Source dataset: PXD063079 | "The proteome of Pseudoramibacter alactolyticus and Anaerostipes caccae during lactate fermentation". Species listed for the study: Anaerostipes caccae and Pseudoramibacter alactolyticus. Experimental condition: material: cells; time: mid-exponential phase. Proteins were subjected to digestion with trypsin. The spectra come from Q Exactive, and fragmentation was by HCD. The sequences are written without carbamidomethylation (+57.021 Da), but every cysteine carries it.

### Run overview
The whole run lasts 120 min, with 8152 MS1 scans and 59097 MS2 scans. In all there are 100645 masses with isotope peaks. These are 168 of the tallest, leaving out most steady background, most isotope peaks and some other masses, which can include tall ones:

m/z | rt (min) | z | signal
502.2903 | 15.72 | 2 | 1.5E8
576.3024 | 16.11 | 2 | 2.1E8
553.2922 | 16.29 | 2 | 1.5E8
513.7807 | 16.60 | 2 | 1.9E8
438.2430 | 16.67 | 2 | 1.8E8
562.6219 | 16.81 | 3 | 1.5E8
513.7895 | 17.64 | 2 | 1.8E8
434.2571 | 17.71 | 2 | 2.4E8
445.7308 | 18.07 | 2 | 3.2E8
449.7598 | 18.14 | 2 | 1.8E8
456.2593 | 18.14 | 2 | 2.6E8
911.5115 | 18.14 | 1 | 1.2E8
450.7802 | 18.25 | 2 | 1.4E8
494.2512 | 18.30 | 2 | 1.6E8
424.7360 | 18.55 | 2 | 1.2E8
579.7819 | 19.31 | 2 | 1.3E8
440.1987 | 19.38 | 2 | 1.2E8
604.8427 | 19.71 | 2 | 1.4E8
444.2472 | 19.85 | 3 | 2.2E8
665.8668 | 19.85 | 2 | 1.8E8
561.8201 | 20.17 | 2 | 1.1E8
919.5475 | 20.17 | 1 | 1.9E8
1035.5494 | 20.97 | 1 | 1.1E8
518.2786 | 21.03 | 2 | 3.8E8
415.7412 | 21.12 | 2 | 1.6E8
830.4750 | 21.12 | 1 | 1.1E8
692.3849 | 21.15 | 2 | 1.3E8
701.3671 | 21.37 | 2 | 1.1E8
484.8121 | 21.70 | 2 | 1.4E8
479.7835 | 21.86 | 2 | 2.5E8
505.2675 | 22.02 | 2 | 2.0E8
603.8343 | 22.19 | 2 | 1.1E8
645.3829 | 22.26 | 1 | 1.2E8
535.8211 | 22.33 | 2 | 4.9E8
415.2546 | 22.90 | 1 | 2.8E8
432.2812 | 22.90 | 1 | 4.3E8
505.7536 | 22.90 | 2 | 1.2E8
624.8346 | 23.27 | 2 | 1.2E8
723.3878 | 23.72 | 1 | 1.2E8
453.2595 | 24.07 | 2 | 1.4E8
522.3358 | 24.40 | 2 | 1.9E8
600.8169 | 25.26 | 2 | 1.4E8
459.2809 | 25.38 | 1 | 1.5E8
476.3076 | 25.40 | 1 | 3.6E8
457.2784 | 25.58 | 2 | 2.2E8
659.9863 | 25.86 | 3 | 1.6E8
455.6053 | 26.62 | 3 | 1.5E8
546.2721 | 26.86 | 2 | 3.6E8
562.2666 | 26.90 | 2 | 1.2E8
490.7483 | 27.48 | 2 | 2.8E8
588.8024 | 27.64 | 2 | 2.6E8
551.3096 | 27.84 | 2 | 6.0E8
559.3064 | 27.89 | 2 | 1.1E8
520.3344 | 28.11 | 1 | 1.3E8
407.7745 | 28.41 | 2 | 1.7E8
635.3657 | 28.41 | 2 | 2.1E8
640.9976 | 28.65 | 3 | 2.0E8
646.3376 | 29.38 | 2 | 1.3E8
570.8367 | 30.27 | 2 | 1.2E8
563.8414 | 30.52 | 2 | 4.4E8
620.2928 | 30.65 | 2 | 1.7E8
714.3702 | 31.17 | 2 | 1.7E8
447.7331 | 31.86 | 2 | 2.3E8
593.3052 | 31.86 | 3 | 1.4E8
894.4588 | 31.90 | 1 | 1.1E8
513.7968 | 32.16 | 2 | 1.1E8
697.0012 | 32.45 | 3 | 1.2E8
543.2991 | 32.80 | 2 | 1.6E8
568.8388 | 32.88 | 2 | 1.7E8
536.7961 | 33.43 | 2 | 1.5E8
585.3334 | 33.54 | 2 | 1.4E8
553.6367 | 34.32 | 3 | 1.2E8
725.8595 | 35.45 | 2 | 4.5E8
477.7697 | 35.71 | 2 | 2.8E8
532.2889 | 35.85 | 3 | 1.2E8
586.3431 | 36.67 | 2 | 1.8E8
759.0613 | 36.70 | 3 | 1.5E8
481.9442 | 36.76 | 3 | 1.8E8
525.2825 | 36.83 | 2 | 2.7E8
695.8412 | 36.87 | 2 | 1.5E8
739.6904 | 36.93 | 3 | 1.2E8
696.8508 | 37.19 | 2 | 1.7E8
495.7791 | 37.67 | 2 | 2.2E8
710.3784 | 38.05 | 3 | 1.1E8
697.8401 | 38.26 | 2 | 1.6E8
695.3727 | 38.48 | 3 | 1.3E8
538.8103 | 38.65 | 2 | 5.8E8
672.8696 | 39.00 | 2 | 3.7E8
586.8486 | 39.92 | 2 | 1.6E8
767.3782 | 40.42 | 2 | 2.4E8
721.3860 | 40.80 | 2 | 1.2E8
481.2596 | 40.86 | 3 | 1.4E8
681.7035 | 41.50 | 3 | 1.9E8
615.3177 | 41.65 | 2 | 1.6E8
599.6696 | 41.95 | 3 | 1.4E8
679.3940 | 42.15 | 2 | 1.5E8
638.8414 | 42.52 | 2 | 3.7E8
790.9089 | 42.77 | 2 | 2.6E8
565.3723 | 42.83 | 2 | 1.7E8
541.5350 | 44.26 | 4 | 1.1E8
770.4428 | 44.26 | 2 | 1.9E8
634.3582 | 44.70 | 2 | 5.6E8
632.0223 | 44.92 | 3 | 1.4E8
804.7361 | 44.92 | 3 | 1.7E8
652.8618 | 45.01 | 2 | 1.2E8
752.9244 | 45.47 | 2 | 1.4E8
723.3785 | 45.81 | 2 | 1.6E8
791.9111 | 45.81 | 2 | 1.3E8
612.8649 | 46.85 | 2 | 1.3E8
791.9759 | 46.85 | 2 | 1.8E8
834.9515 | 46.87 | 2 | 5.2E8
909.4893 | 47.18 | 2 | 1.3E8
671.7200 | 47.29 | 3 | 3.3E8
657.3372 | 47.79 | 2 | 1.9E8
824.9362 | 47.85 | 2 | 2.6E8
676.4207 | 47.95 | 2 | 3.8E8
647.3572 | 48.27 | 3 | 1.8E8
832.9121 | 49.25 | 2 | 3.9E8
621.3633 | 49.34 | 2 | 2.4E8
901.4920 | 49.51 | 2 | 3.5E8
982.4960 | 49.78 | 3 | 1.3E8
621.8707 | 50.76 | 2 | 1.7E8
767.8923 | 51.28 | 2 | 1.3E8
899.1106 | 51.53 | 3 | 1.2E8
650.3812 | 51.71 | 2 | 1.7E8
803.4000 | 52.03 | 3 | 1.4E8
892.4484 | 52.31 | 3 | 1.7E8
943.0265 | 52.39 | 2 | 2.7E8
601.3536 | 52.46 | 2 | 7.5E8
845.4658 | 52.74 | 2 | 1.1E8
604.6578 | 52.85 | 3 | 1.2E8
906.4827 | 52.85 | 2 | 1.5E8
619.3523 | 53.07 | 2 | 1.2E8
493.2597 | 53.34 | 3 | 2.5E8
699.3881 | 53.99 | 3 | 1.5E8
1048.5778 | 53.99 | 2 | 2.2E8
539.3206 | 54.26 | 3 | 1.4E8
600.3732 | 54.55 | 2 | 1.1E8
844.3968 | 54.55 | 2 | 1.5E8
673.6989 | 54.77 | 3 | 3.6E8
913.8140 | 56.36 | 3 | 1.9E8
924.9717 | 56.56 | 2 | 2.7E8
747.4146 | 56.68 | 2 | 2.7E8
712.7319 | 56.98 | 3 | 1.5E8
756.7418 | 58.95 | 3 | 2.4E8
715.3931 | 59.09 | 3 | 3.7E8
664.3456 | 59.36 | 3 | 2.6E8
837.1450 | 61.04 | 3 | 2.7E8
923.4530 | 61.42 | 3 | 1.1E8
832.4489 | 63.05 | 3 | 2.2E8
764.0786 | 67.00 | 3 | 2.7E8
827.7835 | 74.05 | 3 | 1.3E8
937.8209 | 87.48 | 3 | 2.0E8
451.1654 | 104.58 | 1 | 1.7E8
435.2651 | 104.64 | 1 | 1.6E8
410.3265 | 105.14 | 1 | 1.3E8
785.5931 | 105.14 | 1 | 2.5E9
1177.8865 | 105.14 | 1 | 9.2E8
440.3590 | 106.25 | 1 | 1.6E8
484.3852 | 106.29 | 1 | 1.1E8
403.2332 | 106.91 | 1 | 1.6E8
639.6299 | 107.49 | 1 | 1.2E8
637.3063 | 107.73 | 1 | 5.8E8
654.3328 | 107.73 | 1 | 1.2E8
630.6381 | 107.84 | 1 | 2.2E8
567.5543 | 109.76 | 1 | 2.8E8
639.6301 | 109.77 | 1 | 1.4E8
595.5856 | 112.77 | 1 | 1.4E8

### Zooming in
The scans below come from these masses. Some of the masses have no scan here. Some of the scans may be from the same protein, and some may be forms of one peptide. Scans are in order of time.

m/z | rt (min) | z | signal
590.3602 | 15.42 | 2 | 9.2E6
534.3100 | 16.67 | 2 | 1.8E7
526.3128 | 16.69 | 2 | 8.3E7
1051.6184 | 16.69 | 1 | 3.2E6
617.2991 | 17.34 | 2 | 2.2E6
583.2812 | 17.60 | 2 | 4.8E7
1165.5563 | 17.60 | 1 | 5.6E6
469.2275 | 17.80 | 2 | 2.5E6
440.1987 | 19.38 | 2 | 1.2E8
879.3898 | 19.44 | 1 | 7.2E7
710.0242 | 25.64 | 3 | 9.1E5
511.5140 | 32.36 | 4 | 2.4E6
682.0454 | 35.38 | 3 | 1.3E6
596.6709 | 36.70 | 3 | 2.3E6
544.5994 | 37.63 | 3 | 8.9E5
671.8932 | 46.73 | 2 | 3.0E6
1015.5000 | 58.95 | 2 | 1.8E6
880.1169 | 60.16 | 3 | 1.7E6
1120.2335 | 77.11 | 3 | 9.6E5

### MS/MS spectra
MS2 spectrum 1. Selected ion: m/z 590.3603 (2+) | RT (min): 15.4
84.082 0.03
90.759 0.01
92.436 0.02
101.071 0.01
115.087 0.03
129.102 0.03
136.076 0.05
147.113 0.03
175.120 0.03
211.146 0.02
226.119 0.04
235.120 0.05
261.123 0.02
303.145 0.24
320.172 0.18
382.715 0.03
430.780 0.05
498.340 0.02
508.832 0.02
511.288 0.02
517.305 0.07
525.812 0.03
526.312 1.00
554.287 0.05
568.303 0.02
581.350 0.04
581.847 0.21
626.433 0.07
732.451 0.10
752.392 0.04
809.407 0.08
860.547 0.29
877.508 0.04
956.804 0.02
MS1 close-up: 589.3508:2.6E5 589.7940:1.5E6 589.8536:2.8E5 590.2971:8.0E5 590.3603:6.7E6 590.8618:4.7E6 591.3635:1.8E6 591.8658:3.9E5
First choice: YRPHPLLRK
Estimated confidence: very strong
Protein: 3-hydroxybutyryl-CoA dehydrogenase (ANACAC_00254, B0M9N2, Anaerostipes caccae)
Peak identities: 147.113 = y1 | 626.433 = y5 | 860.547 = y7 | 430.780 = y7++ | 508.832 = y8++ | 320.172 = b2 | 554.287 = b4 | 382.715 = b6++ | 877.508 = b7 | 517.305 = b8++ | 129.102 = y1-H2O | 303.145 = b2-NH3 | 581.350 = precursor-H2O++ | 581.847 = precursor-NH3++ | 211.146 = PL internal | 235.120 = PH internal | 84.082 = immonium K-NH3 | 136.076 = immonium Y

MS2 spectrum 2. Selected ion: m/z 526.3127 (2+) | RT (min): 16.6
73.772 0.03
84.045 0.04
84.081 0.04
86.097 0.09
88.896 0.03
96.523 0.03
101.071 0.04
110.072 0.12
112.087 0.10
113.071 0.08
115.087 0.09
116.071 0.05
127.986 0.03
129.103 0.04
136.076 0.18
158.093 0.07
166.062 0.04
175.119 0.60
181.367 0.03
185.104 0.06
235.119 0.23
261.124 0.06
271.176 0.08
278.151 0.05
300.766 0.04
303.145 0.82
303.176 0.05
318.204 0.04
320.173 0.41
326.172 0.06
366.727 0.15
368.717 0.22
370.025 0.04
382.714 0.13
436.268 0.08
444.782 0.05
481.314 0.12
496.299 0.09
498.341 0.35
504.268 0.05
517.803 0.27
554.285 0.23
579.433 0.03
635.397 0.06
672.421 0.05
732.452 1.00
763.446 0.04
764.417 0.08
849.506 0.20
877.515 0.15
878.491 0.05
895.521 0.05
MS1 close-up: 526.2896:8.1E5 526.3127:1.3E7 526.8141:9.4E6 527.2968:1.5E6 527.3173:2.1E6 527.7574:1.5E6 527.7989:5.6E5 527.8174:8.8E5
Compared with scan 1, this peptide measures about 128.10 Da lighter. The peaks in common include that scan's b2, b4, b6++ and b7. Moved by the same mass, divided by the ion's charge: scan 1's y5 to 498.341 (y4 here), y7 to 732.452 (y6 here), y7++ to 366.727 (y6++ here), y8++ to 444.782 (y7++ here).
First choice: YRPHPLLR
Estimated confidence: very strong
Protein: 3-hydroxybutyryl-CoA dehydrogenase (ANACAC_00254, B0M9N2, Anaerostipes caccae)
Peak identities: 175.119 = y1 | 498.341 = y4 | 635.397 = y5 | 318.204 = y5++ | 732.452 = y6 | 366.727 = y6++ | 444.782 = y7++ | 320.173 = b2 | 554.285 = b4 | 326.172 = b5++ | 764.417 = b6 | 382.714 = b6++ | 877.515 = b7 | 158.093 = y1-NH3 | 271.176 = y2-NH3 | 481.314 = y4-NH3 | 436.268 = y7-NH3++ | 303.145 = b2-NH3 | 849.506 = a7 | 517.803 = precursor-NH3++ | 235.119 = PH internal | 86.097 = immonium L/I | 110.072 = immonium H | 112.087 = immonium R-NH3 | 136.076 = immonium Y

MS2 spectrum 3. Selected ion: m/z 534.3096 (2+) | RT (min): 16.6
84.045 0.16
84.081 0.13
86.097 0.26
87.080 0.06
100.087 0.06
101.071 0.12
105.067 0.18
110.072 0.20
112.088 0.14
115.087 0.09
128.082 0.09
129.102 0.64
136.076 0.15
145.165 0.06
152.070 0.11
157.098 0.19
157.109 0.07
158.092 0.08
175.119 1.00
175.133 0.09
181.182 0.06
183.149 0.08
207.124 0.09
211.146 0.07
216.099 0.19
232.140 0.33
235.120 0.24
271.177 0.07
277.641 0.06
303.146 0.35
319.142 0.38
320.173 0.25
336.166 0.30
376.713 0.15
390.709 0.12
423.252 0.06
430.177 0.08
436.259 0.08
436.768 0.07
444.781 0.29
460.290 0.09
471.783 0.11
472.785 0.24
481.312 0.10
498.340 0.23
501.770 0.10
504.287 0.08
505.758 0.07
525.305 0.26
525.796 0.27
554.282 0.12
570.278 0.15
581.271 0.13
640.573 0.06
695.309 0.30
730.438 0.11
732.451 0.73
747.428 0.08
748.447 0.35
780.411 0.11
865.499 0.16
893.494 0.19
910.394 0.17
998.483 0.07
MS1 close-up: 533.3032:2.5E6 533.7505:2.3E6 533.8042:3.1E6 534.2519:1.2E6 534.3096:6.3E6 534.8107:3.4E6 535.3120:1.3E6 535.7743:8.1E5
First choice: YRPH[Oxidation]PLLR
Estimated confidence: very weak
Other candidates: YRP[Oxidation]HPLLR (very weak)
Protein: 3-hydroxybutyryl-CoA dehydrogenase (ANACAC_00254, B0M9N2, Anaerostipes caccae), if the peptide is right
Peak identities (first sequence): 175.119 = y1 | 498.340 = y4 | 748.447 = y6 | 320.173 = b2 | 570.278 = b4 | 780.411 = b6 | 390.709 = b6++ | 893.494 = b7 | 157.109 = y1-H2O | 158.092 = y1-NH3 | 271.177 = y2-NH3 | 481.312 = y4-NH3 | 303.146 = b2-NH3 | 865.499 = a7 | 525.305 = precursor-H2O++ | 525.796 = precursor-NH3++ | 86.097 = immonium L/I | 110.072 = immonium H | 112.088 = immonium R-NH3 | 136.076 = immonium Y

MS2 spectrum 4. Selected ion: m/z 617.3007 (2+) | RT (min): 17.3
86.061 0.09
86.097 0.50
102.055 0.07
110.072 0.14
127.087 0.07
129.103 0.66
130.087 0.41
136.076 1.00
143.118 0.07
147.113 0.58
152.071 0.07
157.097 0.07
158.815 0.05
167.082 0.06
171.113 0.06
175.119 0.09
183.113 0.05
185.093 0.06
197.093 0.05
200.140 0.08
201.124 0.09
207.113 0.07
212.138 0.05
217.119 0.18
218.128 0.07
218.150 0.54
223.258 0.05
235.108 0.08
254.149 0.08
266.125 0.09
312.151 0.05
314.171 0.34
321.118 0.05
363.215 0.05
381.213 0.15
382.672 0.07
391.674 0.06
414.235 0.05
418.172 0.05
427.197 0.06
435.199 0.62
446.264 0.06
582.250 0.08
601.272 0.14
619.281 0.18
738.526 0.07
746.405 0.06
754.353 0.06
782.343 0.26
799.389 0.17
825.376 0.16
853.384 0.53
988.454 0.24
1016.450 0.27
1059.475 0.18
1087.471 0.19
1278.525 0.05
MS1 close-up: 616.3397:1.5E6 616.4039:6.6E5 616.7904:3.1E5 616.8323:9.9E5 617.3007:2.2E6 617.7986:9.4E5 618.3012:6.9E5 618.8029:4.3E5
First choice: RYDPSYAYAK
Estimated confidence: very strong
Protein: Oxidoreductase, NAD-binding domain protein (ANACAC_02116, B0MFL7, Anaerostipes caccae)
Peak identities: 147.113 = y1 | 218.150 = y2 | 381.213 = y3 | 799.389 = y7 | 435.199 = b3 | 619.281 = b5 | 782.343 = b6 | 391.674 = b6++ | 853.384 = b7 | 427.197 = b7++ | 1016.450 = b8 | 1087.471 = b9 | 129.103 = y1-H2O | 130.087 = y1-NH3 | 200.140 = y2-H2O | 201.124 = y2-NH3 | 1059.475 = y9-H2O | 418.172 = b3-NH3 | 601.272 = b5-H2O | 382.672 = b6-H2O++ | 754.353 = a6 | 988.454 = a8 | 157.097 = PS-CO internal | 167.082 = PS-H2O internal | 185.093 = PS internal | 207.113 = YA-CO internal | 235.108 = YA internal | 136.076 = immonium Y

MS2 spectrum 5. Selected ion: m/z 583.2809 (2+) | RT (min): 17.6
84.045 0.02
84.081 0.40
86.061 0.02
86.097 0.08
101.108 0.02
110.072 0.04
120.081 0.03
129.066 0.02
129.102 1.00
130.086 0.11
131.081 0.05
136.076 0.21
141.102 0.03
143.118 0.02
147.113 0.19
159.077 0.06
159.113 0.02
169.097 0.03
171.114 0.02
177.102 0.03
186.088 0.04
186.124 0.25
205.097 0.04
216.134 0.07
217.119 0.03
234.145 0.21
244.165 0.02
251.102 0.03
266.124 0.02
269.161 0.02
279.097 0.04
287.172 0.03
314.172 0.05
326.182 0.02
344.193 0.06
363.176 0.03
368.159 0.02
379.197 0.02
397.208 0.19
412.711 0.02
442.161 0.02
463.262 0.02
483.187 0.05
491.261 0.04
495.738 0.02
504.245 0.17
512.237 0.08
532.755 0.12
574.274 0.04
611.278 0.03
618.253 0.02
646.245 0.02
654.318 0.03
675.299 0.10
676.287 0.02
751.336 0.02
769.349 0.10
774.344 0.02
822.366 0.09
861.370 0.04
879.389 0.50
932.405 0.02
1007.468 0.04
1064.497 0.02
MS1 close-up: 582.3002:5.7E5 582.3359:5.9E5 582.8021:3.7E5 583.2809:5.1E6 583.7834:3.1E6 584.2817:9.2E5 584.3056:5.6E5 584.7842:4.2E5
First choice: TGKGFYDYSK
Estimated confidence: very strong
Protein: 3-hydroxybutyryl-CoA dehydrogenase (ANACAC_00254, B0M9N2, Anaerostipes caccae)
Peak identities: 147.113 = y1 | 234.145 = y2 | 397.208 = y3 | 512.237 = y4 | 675.299 = y5 | 822.366 = y6 | 879.389 = y7 | 504.245 = y8++ | 1064.497 = y9 | 532.755 = y9++ | 159.077 = b2 | 287.172 = b3 | 344.193 = b4 | 491.261 = b5 | 654.318 = b6 | 769.349 = b7 | 129.102 = y1-H2O | 130.086 = y1-NH3 | 216.134 = y2-H2O | 217.119 = y2-NH3 | 379.197 = y3-H2O | 861.370 = y7-H2O | 269.161 = b3-H2O | 326.182 = b4-H2O | 751.336 = b7-H2O | 131.081 = a2 | 574.274 = precursor-H2O++ | 177.102 = GF-CO internal | 186.124 = GK internal | 205.097 = GF internal | 251.102 = YS internal | 279.097 = YD internal | 368.159 = GFY internal | 442.161 = YDY internal | 483.187 = GFYD internal | 84.081 = immonium K-NH3 | 101.108 = immonium K | 120.081 = immonium F | 136.076 = immonium Y

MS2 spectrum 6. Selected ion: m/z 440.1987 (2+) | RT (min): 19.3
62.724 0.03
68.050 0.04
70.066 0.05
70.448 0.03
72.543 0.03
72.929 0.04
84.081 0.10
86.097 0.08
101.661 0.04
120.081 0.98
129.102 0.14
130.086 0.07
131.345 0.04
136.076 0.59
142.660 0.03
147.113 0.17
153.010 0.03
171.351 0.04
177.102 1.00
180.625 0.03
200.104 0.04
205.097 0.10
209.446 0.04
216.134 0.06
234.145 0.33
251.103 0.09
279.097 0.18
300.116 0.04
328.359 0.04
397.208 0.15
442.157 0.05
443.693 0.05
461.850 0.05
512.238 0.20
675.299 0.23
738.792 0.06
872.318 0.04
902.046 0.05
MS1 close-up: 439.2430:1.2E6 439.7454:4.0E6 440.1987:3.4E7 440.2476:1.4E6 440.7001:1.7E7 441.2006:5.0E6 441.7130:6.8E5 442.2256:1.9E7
Against scan 5, the neutral mass is about 286.16 Da lighter. Recurring here: scan 5's y1, y2, y3, y4 and y5. Moved by the same mass: scan 5's b5 to 205.097 (b2 here).
First choice: GFYDYSK
Estimated confidence: very strong
Protein: 3-hydroxybutyryl-CoA dehydrogenase (ANACAC_00254, B0M9N2, Anaerostipes caccae)
Peak identities: 147.113 = y1 | 234.145 = y2 | 397.208 = y3 | 512.238 = y4 | 675.299 = y5 | 205.097 = b2 | 129.102 = y1-H2O | 130.086 = y1-NH3 | 216.134 = y2-H2O | 177.102 = a2 | 251.103 = YS internal | 279.097 = YD internal | 84.081 = immonium K-NH3 | 120.081 = immonium F | 136.076 = immonium Y

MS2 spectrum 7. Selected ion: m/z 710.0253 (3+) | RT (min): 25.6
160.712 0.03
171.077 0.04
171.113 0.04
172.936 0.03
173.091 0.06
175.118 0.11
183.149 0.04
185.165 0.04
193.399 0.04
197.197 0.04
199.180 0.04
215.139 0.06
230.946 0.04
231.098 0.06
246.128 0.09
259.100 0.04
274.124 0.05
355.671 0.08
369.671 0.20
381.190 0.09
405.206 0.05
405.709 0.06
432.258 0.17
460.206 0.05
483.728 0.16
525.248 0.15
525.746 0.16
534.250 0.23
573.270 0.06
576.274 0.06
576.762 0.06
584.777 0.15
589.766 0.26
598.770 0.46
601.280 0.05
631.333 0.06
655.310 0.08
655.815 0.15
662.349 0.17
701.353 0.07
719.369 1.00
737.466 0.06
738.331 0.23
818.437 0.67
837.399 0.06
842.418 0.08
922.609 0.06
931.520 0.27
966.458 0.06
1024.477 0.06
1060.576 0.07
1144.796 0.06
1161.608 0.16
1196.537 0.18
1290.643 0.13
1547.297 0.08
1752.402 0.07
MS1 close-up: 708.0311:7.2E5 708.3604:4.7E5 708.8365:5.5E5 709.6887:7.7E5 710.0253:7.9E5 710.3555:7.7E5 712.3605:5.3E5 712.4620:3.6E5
First choice: TAAHGYHVETEIVGTEGSLR picked at isotope +1
Estimated confidence: very strong
Protein: Oxidoreductase, NAD-binding domain protein (ANACAC_02116, B0MFL7, Anaerostipes caccae)
Peak identities: 175.118 = y1 | 432.258 = y4 | 662.349 = y6 | 719.369 = y7 | 818.437 = y8 | 931.520 = y9 | 1060.576 = y10 | 1161.608 = y11 | 1290.643 = y12 | 173.091 = b2 | 381.190 = b4 | 601.280 = b6 | 738.331 = b7 | 369.671 = b7++ | 837.399 = b8 | 966.458 = b9 | 483.728 = b9++ | 534.250 = b10++ | 1196.537 = b11 | 598.770 = b11++ | 655.310 = b12++ | 701.353 = y7-H2O | 525.248 = b10-H2O++ | 589.766 = b11-H2O++ | 231.098 = ET internal | 525.746 = b10-H2O++ 13C | 655.815 = b12++ 13C

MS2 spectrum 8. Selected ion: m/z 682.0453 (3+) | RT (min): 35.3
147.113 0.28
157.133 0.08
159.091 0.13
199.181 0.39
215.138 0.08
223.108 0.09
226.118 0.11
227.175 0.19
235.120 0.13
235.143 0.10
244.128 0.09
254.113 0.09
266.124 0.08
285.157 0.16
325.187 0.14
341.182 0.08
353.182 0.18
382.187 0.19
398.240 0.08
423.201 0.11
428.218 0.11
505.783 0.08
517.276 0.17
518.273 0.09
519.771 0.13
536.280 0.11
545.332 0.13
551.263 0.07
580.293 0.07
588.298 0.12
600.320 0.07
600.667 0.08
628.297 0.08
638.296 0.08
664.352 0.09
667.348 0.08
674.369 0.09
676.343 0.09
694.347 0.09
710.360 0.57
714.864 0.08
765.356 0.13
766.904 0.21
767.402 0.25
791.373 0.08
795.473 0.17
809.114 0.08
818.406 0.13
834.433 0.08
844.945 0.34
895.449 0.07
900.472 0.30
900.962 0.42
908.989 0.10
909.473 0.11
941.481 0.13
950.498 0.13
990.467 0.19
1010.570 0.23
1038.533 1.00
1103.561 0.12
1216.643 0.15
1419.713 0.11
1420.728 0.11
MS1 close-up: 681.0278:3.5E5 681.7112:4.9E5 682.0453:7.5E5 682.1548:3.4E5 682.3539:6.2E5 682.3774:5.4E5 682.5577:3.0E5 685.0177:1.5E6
First choice: IIQGVLPFHPSHSLPSASR picked at isotope +1
Estimated confidence: strong
Protein: CDP-Glycerol:Poly(Glycerophosphate) glycerophosphotransferase (ANACAC_00192, B0M990, Anaerostipes caccae)
Peak identities: 517.276 = y5 | 941.481 = y9 | 1038.533 = y10 | 519.771 = y10++ | 588.298 = y11++ | 1419.713 = y13 | 710.360 = y13++ | 766.904 = y14++ | 844.945 = y16++ | 227.175 = b2 | 900.472 = y17-NH3++ | 199.181 = a2 | 285.157 = QGV internal | 382.187 = PFH internal | 398.240 = IQGV internal | 767.402 = y14++ 13C

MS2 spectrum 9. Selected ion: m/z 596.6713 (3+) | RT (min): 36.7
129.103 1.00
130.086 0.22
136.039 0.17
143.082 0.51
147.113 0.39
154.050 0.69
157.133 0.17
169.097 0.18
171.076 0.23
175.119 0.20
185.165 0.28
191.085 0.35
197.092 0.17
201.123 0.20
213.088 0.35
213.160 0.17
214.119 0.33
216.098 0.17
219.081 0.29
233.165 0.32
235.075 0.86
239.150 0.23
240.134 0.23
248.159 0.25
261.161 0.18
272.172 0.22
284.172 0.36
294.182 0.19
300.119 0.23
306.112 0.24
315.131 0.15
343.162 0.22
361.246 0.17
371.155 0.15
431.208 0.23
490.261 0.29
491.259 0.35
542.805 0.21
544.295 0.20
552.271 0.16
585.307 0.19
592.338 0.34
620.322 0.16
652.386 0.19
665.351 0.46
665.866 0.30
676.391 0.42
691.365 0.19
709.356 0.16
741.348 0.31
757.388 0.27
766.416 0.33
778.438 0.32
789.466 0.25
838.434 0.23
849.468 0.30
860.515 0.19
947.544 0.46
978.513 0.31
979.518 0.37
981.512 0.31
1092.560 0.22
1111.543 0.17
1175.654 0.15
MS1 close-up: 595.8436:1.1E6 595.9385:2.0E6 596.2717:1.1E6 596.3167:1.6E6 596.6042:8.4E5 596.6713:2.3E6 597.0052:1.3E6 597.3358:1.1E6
First choice: KQPMKDLSALSEVITK
Estimated confidence: very strong
Protein: CDP-Glycerol:Poly(Glycerophosphate) glycerophosphotransferase (ANACAC_00192, B0M990, Anaerostipes caccae)
Peak identities: 147.113 = y1 | 248.159 = y2 | 361.246 = y3 | 676.391 = y6 | 789.466 = y7 | 860.515 = y8 | 947.544 = y9 | 1175.654 = y11 | 652.386 = y12++ | 766.416 = y14++ | 129.103 = y1-H2O | 130.086 = y1-NH3 | 239.150 = b2-H2O | 240.134 = b2-NH3 | 169.097 = b3-NH3++ | 981.512 = b9-H2O | 491.259 = b9-H2O++ | 585.307 = PMKDL internal

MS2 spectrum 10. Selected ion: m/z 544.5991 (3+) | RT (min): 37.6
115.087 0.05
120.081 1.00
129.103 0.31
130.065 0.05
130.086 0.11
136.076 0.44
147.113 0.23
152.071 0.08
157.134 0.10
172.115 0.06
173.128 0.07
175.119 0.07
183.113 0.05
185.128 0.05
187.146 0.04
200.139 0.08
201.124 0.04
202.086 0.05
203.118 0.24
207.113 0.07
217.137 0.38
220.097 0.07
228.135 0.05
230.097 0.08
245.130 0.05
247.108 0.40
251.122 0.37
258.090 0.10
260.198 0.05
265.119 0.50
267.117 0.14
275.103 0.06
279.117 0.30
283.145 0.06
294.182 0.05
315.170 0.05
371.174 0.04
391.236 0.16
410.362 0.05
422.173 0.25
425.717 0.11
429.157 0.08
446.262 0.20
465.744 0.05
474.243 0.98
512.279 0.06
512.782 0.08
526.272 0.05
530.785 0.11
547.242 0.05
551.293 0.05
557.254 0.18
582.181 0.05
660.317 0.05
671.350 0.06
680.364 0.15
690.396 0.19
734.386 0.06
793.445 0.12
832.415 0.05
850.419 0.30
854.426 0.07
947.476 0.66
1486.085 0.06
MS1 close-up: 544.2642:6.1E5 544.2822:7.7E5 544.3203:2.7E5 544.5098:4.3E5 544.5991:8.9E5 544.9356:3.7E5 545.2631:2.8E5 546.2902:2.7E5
First choice: EYFMIPCGNKPFK picked at isotope +1
Estimated confidence: very strong
Protein: CDP-Glycerol:Poly(Glycerophosphate) glycerophosphotransferase (ANACAC_00192, B0M990, Anaerostipes caccae)
Peak identities: 147.113 = y1 | 294.182 = y2 | 391.236 = y3 | 690.396 = y6 | 850.419 = y7 | 425.717 = y7++ | 947.476 = y8 | 474.243 = y8++ | 530.785 = y9++ | 129.103 = y1-H2O | 130.086 = y1-NH3 | 275.103 = b2-H2O | 422.173 = b3-H2O | 265.119 = a2 | 230.097 = PC-CO internal | 245.130 = PF internal | 251.122 = FM-CO internal | 258.090 = PC internal | 279.117 = FM internal | 371.174 = IPC internal | 429.157 = PCGN internal | 557.254 = PCGNK internal | 120.081 = immonium F | 136.076 = immonium Y

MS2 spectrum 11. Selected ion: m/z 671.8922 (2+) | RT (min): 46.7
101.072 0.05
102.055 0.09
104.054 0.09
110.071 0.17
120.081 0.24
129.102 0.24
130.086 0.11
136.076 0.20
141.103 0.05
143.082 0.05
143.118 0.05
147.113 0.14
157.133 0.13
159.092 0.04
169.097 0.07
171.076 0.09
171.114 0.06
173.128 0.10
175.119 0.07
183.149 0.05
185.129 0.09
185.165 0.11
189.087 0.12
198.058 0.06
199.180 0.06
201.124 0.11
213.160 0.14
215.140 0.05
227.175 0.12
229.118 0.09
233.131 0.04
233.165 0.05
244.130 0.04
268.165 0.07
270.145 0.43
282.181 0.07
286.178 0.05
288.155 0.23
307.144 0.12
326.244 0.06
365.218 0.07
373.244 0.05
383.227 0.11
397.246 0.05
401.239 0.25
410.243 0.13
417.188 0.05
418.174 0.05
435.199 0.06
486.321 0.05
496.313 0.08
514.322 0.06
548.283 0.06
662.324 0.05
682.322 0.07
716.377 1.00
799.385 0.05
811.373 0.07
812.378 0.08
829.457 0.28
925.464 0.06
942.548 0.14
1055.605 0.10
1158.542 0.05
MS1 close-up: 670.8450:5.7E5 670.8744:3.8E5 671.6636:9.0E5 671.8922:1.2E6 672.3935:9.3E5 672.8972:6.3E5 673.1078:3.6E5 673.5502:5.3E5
First choice: STVLLLPALQCK
Estimated confidence: very strong
Protein: CDP-Glycerol:Poly(Glycerophosphate) glycerophosphotransferase (ANACAC_00192, B0M990, Anaerostipes caccae)
Peak identities: 147.113 = y1 | 307.144 = y2 | 435.199 = y3 | 548.283 = y4 | 716.377 = y6 | 829.457 = y7 | 942.548 = y8 | 189.087 = b2 | 288.155 = b3 | 401.239 = b4 | 514.322 = b5 | 129.102 = y1-H2O | 130.086 = y1-NH3 | 417.188 = y3-H2O | 418.174 = y3-NH3 | 171.076 = b2-H2O | 270.145 = b3-H2O | 383.227 = b4-H2O | 496.313 = b5-H2O | 373.244 = a4 | 141.103 = PA-CO internal | 157.133 = AL-CO internal | 169.097 = PA internal | 173.128 = TV-CO internal | 185.129 = AL internal | 185.165 = VL-CO internal | 199.180 = LL-CO internal | 201.124 = TV internal | 213.160 = VL internal | 227.175 = LL internal | 282.181 = LPA internal | 326.244 = VLL internal | 410.243 = PALQ internal | 101.072 = immonium Q

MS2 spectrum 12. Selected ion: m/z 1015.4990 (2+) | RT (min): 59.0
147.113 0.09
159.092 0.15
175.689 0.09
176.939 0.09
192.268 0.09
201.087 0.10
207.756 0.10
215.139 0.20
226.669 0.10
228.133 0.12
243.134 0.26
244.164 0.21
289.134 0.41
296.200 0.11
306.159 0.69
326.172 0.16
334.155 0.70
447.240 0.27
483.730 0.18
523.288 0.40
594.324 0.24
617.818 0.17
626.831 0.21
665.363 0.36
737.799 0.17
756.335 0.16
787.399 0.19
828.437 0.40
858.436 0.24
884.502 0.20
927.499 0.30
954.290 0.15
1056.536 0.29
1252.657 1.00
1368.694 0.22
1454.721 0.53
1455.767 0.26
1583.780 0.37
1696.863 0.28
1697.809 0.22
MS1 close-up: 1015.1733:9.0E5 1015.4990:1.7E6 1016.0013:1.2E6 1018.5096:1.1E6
First choice: WFLESDPVEVYAAGATFK
Estimated confidence: very strong
Protein: Oxidoreductase, NAD-binding domain protein (ANACAC_02116, B0MFL7, Anaerostipes caccae)
Peak identities: 147.113 = y1 | 523.288 = y5 | 594.324 = y6 | 665.363 = y7 | 828.437 = y8 | 927.499 = y9 | 1056.536 = y10 | 1252.657 = y12 | 626.831 = y12++ | 1454.721 = y14 | 1583.780 = y15 | 1696.863 = y16 | 334.155 = b2 | 447.240 = b3 | 306.159 = a2 | 215.139 = LE-CO internal | 243.134 = LE internal | 326.172 = PVE internal | 159.092 = immonium W

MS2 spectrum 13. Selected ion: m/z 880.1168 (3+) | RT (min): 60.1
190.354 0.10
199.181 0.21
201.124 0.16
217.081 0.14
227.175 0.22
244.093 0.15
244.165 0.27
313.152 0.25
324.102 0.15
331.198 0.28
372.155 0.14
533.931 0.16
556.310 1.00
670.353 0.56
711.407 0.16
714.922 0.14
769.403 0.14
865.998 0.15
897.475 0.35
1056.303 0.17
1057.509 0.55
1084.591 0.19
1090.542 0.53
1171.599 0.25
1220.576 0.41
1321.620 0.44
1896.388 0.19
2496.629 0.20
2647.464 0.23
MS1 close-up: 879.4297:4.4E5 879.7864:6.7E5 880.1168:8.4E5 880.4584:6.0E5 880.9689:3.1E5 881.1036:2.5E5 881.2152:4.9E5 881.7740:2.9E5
First choice: LLNEQLYTDLLTYCNLNPQSPK picked at isotope +1
Estimated confidence: very strong
Protein: CDP-Glycerol:Poly(Glycerophosphate) glycerophosphotransferase (ANACAC_00192, B0M990, Anaerostipes caccae)
Peak identities: 244.165 = y2 | 331.198 = y3 | 556.310 = y5 | 670.353 = y6 | 897.475 = y8 | 1057.509 = y9 | 1220.576 = y10 | 1321.620 = y11 | 227.175 = b2 | 711.407 = b6 | 1090.542 = b9 | 199.181 = a2 | 217.081 = TD internal | 244.093 = NE internal | 313.152 = PQS internal | 324.102 = YC internal

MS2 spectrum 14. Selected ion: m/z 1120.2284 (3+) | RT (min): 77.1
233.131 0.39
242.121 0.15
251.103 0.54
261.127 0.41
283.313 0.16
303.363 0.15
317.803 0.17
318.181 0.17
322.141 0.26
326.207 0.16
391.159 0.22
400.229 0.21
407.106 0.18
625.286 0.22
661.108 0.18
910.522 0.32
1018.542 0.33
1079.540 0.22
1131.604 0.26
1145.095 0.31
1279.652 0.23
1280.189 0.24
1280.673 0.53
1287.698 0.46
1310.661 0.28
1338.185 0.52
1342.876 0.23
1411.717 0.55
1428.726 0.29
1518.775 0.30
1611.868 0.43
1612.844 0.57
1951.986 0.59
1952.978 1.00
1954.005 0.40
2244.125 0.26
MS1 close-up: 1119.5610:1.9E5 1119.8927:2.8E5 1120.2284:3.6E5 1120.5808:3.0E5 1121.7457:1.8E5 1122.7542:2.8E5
First choice: SYASQFDGIVSLHPQDPLDYN[Deamidated]VLLSQFFR picked at isotope +1
Estimated confidence: moderate
Other candidates: SYASQFDGIVSLHPQDPLDYNVLLSQFFR picked at isotope +2 (very weak)
Protein: CDP-Glycerol:Poly(Glycerophosphate) glycerophosphotransferase (ANACAC_00192, B0M990, Anaerostipes caccae)
Peak identities (first sequence): 910.522 = y7 | 1287.698 = y10 | 1612.844 = y13 | 1952.978 = y16 | 1280.189 = y22++ | 1518.775 = y26++ | 251.103 = b2 | 322.141 = b3 | 391.159 = b4-H2O

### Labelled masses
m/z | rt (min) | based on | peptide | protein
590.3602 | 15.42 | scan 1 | YRPHPLLRK | 3-hydroxybutyryl-CoA dehydrogenase (B0M9N2)
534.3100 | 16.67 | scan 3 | YRPH[Oxidation]PLLR (only a guess) | 3-hydroxybutyryl-CoA dehydrogenase (B0M9N2), if the peptide is right
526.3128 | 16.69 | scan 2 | YRPHPLLR | 3-hydroxybutyryl-CoA dehydrogenase (B0M9N2)
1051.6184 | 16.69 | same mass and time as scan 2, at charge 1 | YRPHPLLR | 3-hydroxybutyryl-CoA dehydrogenase (B0M9N2)
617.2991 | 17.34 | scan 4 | RYDPSYAYAK | Oxidoreductase, NAD-binding domain protein (B0MFL7)
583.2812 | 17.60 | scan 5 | TGKGFYDYSK | 3-hydroxybutyryl-CoA dehydrogenase (B0M9N2)
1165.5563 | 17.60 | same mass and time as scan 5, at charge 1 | TGKGFYDYSK | 3-hydroxybutyryl-CoA dehydrogenase (B0M9N2)
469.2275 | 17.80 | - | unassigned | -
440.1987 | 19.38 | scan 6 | GFYDYSK | 3-hydroxybutyryl-CoA dehydrogenase (B0M9N2)
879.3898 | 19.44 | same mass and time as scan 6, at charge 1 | GFYDYSK | 3-hydroxybutyryl-CoA dehydrogenase (B0M9N2)
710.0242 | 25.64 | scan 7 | TAAHGYHVETEIVGTEGSLR picked at isotope +1 | Oxidoreductase, NAD-binding domain protein (B0MFL7)
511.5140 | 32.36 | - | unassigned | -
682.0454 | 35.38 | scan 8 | IIQGVLPFHPSHSLPSASR picked at isotope +1 | CDP-Glycerol:Poly(Glycerophosphate) glycerophosphotransferase (B0M990)
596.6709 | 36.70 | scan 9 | KQPMKDLSALSEVITK | CDP-Glycerol:Poly(Glycerophosphate) glycerophosphotransferase (B0M990)
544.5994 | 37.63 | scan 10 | EYFMIPCGNKPFK picked at isotope +1 | CDP-Glycerol:Poly(Glycerophosphate) glycerophosphotransferase (B0M990)
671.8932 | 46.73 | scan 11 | STVLLLPALQCK | CDP-Glycerol:Poly(Glycerophosphate) glycerophosphotransferase (B0M990)
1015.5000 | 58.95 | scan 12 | WFLESDPVEVYAAGATFK | Oxidoreductase, NAD-binding domain protein (B0MFL7)
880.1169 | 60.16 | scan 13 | LLNEQLYTDLLTYCNLNPQSPK picked at isotope +1 | CDP-Glycerol:Poly(Glycerophosphate) glycerophosphotransferase (B0M990)
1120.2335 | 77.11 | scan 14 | SYASQFDGIVSLHPQDPLDYN[Deamidated]VLLSQFFR picked at isotope +1 (uncertain) | CDP-Glycerol:Poly(Glycerophosphate) glycerophosphotransferase (B0M990)

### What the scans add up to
- Scans 1, 2, 5 and 6: 4 peptides of 3-hydroxybutyryl-CoA dehydrogenase (ANACAC_00254, B0M9N2, Anaerostipes caccae). These scans cover residues 251-259 and 270-279 of its 279 residues. Scan 3 may belong here too.
- Scans 4, 7 and 12: 3 peptides of Oxidoreductase, NAD-binding domain protein (ANACAC_02116, B0MFL7, Anaerostipes caccae). These scans cover residues 128-137, 189-206 and 238-257 of its 339 residues.
- Scans 8, 9, 10, 11, 13 and 14: 6 peptides of CDP-Glycerol:Poly(Glycerophosphate) glycerophosphotransferase (ANACAC_00192, B0M990, Anaerostipes caccae). These scans cover residues 205-223, 230-241, 327-348, 618-630, 714-742 and 757-772 of its 779 residues.